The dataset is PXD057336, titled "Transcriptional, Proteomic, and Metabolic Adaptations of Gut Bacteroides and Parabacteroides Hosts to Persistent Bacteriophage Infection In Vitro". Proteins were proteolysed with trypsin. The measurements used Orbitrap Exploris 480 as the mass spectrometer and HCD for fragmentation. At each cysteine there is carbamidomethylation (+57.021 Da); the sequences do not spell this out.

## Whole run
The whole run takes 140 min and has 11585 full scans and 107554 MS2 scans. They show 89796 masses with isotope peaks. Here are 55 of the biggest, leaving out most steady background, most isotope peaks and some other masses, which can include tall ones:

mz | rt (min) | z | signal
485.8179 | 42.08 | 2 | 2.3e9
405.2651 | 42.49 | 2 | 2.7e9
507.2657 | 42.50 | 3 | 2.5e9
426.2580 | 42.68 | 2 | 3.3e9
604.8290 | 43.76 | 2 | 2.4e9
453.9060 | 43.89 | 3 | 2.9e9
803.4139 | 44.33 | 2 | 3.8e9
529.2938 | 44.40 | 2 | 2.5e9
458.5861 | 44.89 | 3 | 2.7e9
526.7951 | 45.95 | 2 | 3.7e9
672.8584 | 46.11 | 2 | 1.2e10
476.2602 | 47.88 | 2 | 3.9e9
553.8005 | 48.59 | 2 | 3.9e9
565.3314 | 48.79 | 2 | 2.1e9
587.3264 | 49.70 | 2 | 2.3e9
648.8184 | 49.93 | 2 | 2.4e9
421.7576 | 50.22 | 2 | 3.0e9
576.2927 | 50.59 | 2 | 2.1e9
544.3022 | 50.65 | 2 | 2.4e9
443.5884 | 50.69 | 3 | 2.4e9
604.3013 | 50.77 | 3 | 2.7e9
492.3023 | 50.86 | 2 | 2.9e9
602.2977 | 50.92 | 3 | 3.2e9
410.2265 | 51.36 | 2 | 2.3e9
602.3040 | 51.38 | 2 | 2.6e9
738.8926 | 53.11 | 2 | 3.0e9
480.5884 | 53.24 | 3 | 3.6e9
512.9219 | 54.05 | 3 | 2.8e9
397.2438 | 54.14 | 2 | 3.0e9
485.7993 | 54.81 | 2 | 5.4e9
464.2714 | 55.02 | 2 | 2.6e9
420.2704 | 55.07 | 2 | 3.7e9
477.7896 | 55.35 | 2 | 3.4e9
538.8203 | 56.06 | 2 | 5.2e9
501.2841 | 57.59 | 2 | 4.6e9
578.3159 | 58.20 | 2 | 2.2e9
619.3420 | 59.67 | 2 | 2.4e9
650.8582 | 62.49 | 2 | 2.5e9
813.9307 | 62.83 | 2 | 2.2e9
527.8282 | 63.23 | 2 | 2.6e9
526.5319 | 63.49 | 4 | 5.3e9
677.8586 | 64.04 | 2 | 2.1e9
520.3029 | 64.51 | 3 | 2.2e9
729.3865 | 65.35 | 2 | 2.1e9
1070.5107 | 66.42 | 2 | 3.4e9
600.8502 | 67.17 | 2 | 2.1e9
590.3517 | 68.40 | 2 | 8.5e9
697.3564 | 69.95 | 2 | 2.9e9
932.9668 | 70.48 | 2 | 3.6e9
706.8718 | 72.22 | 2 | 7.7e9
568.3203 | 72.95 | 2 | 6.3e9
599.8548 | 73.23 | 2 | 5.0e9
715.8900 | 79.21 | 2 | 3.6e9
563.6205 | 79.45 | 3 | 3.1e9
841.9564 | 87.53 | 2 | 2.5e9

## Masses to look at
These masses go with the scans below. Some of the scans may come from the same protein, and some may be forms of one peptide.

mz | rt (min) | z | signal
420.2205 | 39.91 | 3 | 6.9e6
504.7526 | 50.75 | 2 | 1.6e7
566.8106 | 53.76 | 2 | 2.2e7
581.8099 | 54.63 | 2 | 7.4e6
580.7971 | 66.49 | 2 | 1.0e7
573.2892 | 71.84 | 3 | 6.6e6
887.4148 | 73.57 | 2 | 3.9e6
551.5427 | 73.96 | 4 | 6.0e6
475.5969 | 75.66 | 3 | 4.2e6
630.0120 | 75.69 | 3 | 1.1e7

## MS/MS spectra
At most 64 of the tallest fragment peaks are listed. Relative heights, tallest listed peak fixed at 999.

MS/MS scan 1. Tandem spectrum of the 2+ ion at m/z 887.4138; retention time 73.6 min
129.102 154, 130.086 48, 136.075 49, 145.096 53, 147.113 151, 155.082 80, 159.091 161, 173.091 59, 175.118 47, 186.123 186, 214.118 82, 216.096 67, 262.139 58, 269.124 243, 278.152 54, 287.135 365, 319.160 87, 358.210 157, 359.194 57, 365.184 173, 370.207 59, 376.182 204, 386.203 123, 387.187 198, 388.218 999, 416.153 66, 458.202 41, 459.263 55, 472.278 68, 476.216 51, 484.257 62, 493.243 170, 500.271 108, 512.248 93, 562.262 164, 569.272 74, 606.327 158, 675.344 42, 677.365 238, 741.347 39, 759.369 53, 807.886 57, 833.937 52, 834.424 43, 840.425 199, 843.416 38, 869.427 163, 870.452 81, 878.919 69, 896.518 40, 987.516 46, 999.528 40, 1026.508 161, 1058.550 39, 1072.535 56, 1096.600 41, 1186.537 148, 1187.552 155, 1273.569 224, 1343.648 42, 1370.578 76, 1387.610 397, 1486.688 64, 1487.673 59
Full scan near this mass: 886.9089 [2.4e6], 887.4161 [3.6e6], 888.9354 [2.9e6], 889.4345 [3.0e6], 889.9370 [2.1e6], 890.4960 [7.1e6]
Proposed sequence: ATNVNSCWYALQSMK isolated at M+1 (0.99)
Protein: UDP-N-acetylmuramoylalanine--D-glutamate ligase (murD, A0AB37M9X7, Bacteroides intestinalis)
Peaks accounted for: 129.102 = y1-H2O | 130.086 = y1-NH3 | 136.075 = immonium Y | 145.096 = a2 | 147.113 = y1 | 155.082 = b2-H2O | 159.091 = immonium W | 173.091 = b2 | 186.123 = int. NV-CO | 214.118 = int. NV | 216.096 = int. TN | 269.124 = b3-H2O | 278.152 = y2 | 287.135 = b3 | 358.210 = a4 | 365.184 = y3 | 386.203 = b4 | 476.216 = y4-NH3 | 493.243 = y4 | 569.272 = b6-H2O | 606.327 = y5 | 677.365 = y6 | 840.425 = y7 | 1026.508 = y8 | 1186.537 = y9 | 1273.569 = y10 | 1370.578 = y11-NH3 | 1387.610 = y11 | 1486.688 = y12

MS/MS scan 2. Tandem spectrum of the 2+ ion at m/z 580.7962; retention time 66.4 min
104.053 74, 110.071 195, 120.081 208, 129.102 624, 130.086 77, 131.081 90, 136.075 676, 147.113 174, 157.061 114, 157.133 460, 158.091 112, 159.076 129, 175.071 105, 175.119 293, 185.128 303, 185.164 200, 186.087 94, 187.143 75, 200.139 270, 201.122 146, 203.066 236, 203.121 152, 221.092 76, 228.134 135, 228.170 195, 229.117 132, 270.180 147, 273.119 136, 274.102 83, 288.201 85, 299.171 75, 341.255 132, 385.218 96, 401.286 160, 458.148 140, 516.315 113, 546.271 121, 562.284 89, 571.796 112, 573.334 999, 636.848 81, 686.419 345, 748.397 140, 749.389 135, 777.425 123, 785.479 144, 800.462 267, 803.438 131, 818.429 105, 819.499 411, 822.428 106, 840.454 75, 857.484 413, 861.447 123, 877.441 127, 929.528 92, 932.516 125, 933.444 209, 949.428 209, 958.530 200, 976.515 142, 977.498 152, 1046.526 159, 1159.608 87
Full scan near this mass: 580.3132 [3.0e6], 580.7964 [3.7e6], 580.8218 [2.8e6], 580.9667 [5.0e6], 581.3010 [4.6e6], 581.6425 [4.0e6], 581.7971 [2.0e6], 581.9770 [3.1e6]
Proposed sequence: SDTGNIGDILR (0.99)
Protein: LL-diaminopimelate aminotransferase (dapL, A0A3E4L0M9, Bacteroides intestinalis)
Peaks accounted for: 158.091 = y1-NH3 | 175.071 = a2 | 175.119 = y1 | 203.066 = b2 | 273.119 = int. TGN | 274.102 = int. DTG | 288.201 = y2 | 401.286 = y3 | 458.148 = b5-NH3 | 516.315 = y4 | 571.796 = precursor-H2O++ | 573.334 = y5 | 686.419 = y6 | 800.462 = y7 | 840.454 = y8-NH3 | 857.484 = y8 | 958.530 = y9

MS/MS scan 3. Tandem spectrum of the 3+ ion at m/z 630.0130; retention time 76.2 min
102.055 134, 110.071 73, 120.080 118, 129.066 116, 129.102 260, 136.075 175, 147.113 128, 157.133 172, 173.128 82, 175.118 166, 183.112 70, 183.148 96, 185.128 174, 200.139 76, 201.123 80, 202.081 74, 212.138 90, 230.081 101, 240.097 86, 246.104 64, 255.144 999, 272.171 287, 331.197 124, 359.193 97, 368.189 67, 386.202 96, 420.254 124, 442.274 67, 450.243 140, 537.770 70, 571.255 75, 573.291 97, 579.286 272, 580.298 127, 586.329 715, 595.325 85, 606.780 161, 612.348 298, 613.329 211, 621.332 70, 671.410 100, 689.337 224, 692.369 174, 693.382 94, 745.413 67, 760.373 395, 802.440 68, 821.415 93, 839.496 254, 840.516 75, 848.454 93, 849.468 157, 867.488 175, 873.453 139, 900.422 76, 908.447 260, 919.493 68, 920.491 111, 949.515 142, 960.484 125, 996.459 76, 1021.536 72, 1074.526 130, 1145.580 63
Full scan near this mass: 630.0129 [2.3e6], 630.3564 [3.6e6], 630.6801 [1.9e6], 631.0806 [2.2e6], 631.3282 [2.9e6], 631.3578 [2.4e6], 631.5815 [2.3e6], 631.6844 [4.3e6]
Proposed sequence: LKEQGTPIISEIEFAGR (0.90)
Protein: UDP-N-acetylmuramoylalanine--D-glutamate ligase (murD, A0AB37M9X7, Bacteroides intestinalis)
Peaks accounted for: 102.055 = immonium E | 120.080 = immonium F | 175.118 = y1 | 450.243 = y4 | 579.286 = y5 | 692.369 = y6 | 821.415 = y7 | 839.496 = a8 | 848.454 = b16-H2O++ | 867.488 = b8 | 908.447 = y8 | 1021.536 = y9

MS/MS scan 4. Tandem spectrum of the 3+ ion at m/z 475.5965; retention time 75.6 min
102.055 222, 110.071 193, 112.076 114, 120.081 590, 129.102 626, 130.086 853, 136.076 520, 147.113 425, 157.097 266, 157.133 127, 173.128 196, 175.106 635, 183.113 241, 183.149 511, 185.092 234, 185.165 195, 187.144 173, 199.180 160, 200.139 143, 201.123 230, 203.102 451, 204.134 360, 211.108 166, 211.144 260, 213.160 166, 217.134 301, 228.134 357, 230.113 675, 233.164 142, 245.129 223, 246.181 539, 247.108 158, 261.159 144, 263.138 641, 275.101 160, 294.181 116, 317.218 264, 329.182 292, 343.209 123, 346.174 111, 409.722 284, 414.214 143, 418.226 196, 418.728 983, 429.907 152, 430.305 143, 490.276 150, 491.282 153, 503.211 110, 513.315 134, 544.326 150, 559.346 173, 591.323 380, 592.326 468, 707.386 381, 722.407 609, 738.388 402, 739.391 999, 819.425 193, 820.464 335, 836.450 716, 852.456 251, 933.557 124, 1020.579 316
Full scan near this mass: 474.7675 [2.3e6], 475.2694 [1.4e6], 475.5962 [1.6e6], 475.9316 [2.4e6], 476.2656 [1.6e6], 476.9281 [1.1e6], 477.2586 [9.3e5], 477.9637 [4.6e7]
Proposed sequence: TTTTSLIYHIFK (0.99)
Protein: UDP-N-acetylmuramoylalanine--D-glutamate ligase (murD, A0AB37M9X7, Bacteroides intestinalis)
Peaks accounted for: 110.071 = immonium H | 120.081 = immonium F | 129.102 = y1-H2O | 130.086 = y1-NH3 | 136.076 = immonium Y | 147.113 = y1 | 175.106 = a2 | 185.092 = b2-H2O | 203.102 = b2 | 204.134 = y3++ | 294.181 = y2 | 414.214 = int. IYH | 544.326 = y4 | 707.386 = y5 | 820.464 = y6 | 933.557 = y7 | 1020.579 = y8

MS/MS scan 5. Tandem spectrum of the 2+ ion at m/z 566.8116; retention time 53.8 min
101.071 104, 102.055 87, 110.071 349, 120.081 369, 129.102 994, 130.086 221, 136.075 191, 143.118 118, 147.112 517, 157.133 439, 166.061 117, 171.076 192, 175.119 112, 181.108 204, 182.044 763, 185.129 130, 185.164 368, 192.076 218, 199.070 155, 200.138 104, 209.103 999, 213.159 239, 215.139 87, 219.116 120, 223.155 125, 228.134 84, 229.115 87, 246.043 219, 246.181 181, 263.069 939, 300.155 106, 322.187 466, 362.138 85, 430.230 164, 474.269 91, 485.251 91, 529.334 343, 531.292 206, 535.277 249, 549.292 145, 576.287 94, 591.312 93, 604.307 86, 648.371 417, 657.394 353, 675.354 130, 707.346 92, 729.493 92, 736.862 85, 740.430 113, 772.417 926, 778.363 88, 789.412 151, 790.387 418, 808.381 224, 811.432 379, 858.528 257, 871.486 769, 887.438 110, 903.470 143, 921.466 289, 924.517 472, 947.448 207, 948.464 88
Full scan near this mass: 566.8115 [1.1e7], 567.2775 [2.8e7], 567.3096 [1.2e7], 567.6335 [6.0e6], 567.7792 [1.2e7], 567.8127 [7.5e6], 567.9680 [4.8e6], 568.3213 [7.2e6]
Proposed sequence: AHLYPFSAVK (0.99)
Protein: UDP-N-acetylmuramoylalanine--D-glutamate ligase (murD, A0AB37M9X7, Bacteroides intestinalis)
Peaks accounted for: 110.071 = immonium H | 120.081 = immonium F | 129.102 = y1-H2O | 130.086 = y1-NH3 | 136.075 = immonium Y | 147.112 = y1 | 181.108 = a2 | 209.103 = b2 | 246.181 = y2 | 322.187 = b3 | 485.251 = b4 | 531.292 = y9++ | 648.371 = y6 | 811.432 = y7 | 887.438 = b8 | 924.517 = y8
Probable co-eluting peptide: DM(ox)VDGAPSVVK/2 at m/z 567.28, with 263.069 = b2 | 362.138 = b3 | 529.334 = y5 | 657.394 = y7 | 772.417 = y8 | 871.486 = y9

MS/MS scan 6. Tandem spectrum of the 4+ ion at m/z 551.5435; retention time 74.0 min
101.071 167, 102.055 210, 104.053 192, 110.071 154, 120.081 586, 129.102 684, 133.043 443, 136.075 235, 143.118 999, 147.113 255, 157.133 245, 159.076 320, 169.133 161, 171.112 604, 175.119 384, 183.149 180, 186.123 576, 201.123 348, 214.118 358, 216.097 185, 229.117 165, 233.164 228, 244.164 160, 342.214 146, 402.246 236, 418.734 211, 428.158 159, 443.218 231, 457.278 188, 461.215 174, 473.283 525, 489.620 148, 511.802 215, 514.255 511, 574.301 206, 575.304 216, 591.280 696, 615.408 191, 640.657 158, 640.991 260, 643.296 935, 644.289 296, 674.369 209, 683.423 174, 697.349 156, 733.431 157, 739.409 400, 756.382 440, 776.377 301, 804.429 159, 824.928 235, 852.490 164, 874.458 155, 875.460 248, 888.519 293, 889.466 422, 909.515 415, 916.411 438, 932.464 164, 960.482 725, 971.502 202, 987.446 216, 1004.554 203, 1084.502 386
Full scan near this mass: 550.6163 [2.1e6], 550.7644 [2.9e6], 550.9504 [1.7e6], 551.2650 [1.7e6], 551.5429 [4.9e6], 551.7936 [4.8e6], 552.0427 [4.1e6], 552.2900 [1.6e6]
Proposed sequence: LGIGDVTRPLPPACIEAMHR (0.99)
Protein: LL-diaminopimelate aminotransferase (dapL, A0A3E4L0M9, Bacteroides intestinalis)
Peaks accounted for: 102.055 = immonium E | 104.053 = immonium M | 110.071 = immonium H | 133.043 = immonium C(cam) | 143.118 = a2 | 171.112 = b2 | 175.119 = y1 | 201.123 = int. VT | 443.218 = y3 | 511.802 = b10++ | 514.255 = y4 | 591.280 = y10++ | 640.657 = y17+++ | 640.991 = y17+++ M+1 | 643.296 = y5 | 756.382 = y6 | 824.928 = y14++ | 874.458 = y15++ | 909.515 = b9 | 916.411 = y7 | 960.482 = y17++ | 987.446 = y8 | 1084.502 = y9

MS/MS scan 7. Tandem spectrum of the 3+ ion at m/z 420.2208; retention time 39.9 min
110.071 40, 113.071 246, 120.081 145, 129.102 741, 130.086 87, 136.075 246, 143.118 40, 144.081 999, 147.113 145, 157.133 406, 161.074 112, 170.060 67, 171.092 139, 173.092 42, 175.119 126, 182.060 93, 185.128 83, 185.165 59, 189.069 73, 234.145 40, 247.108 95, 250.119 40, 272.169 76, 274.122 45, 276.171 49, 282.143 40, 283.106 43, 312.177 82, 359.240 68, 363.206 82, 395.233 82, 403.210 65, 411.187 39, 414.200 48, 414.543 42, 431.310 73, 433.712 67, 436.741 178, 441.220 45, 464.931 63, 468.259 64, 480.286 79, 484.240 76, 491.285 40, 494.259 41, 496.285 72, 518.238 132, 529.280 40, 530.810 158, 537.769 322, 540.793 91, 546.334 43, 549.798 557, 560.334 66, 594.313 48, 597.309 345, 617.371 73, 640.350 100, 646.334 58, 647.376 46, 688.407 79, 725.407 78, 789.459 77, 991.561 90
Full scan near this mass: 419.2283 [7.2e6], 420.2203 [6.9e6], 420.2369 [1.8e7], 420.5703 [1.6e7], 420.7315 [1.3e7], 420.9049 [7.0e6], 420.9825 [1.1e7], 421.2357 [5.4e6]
Proposed sequence: ALSDFKGVEHR (0.99)
Protein: UDP-N-acetylmuramoylalanine--D-glutamate ligase (murD, A0AB37M9X7, Bacteroides intestinalis)
Peaks accounted for: 110.071 = immonium H | 120.081 = immonium F | 157.133 = a2 | 175.119 = y1 | 185.128 = b2 | 312.177 = y2 | 363.206 = y6++ | 414.543 = precursor-NH3+++ | 436.741 = y7++ | 441.220 = y3 | 494.259 = y8++ | 537.769 = y9++ | 594.313 = y10++ | 597.309 = y5 | 725.407 = y6

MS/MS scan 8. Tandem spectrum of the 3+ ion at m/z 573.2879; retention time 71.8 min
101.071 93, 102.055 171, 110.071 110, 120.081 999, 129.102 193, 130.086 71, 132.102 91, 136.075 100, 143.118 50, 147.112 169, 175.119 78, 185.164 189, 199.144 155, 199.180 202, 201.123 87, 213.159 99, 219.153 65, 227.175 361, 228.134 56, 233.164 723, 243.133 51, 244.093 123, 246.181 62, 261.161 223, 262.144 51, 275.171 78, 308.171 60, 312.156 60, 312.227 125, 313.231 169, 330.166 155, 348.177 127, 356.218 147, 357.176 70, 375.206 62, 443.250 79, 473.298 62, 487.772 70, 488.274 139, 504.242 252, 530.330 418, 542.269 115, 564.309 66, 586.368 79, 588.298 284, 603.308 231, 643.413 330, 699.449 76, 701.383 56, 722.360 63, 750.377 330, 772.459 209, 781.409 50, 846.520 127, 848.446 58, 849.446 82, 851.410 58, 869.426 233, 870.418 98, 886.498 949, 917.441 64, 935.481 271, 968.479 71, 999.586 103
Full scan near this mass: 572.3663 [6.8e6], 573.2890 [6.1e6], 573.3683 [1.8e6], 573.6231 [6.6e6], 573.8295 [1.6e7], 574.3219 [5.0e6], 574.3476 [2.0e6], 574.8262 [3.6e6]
Proposed sequence: GIHFSPTEVFVNDGAK (0.99)
Protein: LL-diaminopimelate aminotransferase (dapL, A0A3E4L0M9, Bacteroides intestinalis)
Peaks accounted for: 102.055 = immonium E | 110.071 = immonium H | 120.081 = immonium F | 129.102 = y1-H2O | 130.086 = y1-NH3 | 143.118 = a2 | 147.112 = y1 | 201.123 = y2-NH3 | 244.093 = int. DGA | 275.171 = y3 | 308.171 = b3 | 312.156 = int. TEV-H2O | 330.166 = int. TEV | 504.242 = y5 | 542.269 = b5 | 603.308 = y6 | 750.377 = y7 | 849.446 = y8 | 851.410 = b8-H2O | 968.479 = b9
Probable co-eluting peptide: FLNEIGGGIVK/2 at m/z 573.83, with 246.181 = y2 | 261.161 = b2 | 530.330 = y6 | 643.413 = y7 | 772.459 = y8 | 886.498 = y9 | 999.586 = y10

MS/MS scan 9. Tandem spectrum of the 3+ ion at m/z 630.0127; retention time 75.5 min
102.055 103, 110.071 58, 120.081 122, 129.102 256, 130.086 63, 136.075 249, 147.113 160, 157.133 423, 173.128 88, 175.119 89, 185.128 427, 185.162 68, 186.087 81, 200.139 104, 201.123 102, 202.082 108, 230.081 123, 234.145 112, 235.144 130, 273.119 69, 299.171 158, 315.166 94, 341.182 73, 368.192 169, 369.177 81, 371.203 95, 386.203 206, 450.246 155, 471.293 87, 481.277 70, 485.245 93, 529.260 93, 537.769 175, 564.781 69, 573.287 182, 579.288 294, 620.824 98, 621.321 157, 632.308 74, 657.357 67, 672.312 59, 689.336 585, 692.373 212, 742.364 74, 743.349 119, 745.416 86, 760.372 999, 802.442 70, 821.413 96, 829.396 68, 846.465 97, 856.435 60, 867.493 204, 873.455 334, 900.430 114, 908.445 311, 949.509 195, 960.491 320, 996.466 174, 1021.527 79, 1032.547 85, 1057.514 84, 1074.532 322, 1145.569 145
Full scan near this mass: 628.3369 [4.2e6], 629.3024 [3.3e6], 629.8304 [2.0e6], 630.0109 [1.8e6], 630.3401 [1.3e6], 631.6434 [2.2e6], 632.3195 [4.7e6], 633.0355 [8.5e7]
The same precursor as scan 3. Recurring here: that scan's b8, y1, y4, y5, y6, y7, y8 and y9.
Proposed sequence: LKEQGTPIISEIEFAGR (0.99)
Protein: UDP-N-acetylmuramoylalanine--D-glutamate ligase (murD, A0AB37M9X7, Bacteroides intestinalis)
Peaks accounted for: 102.055 = immonium E | 120.081 = immonium F | 175.119 = y1 | 450.246 = y4 | 481.277 = b4-H2O | 579.288 = y5 | 657.357 = b6 | 692.373 = y6 | 821.413 = y7 | 867.493 = b8 | 908.445 = y8 | 1021.527 = y9

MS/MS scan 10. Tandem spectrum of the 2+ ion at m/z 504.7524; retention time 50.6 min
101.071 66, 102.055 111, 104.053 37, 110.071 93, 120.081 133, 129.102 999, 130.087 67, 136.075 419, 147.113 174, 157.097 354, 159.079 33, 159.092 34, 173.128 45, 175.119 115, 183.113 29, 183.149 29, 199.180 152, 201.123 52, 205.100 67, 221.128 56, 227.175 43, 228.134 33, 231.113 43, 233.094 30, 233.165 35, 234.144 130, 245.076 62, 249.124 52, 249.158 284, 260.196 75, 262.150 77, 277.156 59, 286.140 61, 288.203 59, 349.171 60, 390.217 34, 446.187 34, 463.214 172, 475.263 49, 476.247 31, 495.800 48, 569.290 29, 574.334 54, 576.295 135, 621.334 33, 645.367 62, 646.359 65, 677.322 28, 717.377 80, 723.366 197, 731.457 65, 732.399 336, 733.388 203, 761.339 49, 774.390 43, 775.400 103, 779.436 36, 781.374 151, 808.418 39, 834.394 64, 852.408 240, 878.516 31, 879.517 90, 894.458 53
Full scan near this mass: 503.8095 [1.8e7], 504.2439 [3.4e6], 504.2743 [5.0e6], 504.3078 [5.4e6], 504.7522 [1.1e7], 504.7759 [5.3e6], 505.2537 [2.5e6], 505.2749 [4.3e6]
Proposed sequence: GVEFINDSK (0.99)
Protein: UDP-N-acetylmuramoylalanine--D-glutamate ligase (murD, A0AB37M9X7, Bacteroides intestinalis)
Peaks accounted for: 102.055 = immonium E | 120.081 = immonium F | 129.102 = a2 | 130.087 = y1-NH3 | 147.113 = y1 | 157.097 = b2 | 228.134 = int. IN | 234.144 = y2 | 286.140 = b3 | 349.171 = y3 | 446.187 = y4-NH3 | 463.214 = y4 | 476.247 = y8++ | 576.295 = y5 | 723.366 = y6 | 834.394 = y7-H2O | 852.408 = y7

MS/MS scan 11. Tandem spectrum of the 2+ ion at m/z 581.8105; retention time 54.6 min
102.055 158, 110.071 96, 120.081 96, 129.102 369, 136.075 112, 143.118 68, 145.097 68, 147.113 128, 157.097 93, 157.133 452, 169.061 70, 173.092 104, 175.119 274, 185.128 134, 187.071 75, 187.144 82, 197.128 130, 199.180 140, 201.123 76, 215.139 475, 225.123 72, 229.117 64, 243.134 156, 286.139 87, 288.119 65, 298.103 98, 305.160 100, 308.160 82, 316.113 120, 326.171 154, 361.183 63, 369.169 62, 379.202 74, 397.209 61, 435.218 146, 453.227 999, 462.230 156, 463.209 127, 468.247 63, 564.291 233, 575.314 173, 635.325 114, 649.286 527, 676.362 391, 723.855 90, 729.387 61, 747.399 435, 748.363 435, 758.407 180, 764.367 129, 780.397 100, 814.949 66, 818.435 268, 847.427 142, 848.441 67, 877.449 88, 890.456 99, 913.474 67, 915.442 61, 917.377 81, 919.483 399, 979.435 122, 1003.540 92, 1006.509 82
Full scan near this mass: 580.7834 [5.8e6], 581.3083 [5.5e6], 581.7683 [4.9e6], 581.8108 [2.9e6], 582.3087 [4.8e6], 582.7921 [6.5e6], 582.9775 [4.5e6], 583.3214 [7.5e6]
Proposed sequence: ELTAATLTGER isolated at M+1 (0.99)
Protein: LL-diaminopimelate aminotransferase (dapL, A0A3E4L0M9, Bacteroides intestinalis)
Peaks accounted for: 102.055 = a1 | 175.119 = y1 | 215.139 = a2 | 225.123 = b2-H2O | 243.134 = b2 | 288.119 = int. TGE | 326.171 = b3-H2O | 361.183 = y3 | 397.209 = b4-H2O | 462.230 = y4 | 468.247 = b5-H2O | 575.314 = y5 | 676.362 = y6 | 729.387 = y7-H2O | 747.399 = y7 | 818.435 = y8 | 919.483 = y9

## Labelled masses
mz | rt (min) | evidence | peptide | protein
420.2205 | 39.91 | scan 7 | ALSDFKGVEHR | murD
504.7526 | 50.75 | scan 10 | GVEFINDSK | murD
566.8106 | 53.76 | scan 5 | AHLYPFSAVK | murD
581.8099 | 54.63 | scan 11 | ELTAATLTGER isolated at M+1 | dapL
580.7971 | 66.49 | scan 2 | SDTGNIGDILR | dapL
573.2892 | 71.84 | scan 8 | GIHFSPTEVFVNDGAK | dapL
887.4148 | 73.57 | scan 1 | ATNVNSCWYALQSMK isolated at M+1 | murD
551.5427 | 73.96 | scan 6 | LGIGDVTRPLPPACIEAMHR | dapL
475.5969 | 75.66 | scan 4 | TTTTSLIYHIFK | murD
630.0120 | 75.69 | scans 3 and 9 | LKEQGTPIISEIEFAGR | murD

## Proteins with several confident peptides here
- Scans 1, 3, 4, 5, 7, 9 and 10: 6 peptides of UDP-N-acetylmuramoylalanine--D-glutamate ligase (murD, A0AB37M9X7, Bacteroides intestinalis). These scans cover residues 82-98, 114-125, 230-239, 298-308 and 317-340 of its 444 residues.
- Scans 2, 6, 8 and 11: 4 peptides of LL-diaminopimelate aminotransferase (dapL, A0A3E4L0M9, Bacteroides intestinalis). These scans cover residues 39-58, 94-120 and 266-276 of its 410 residues.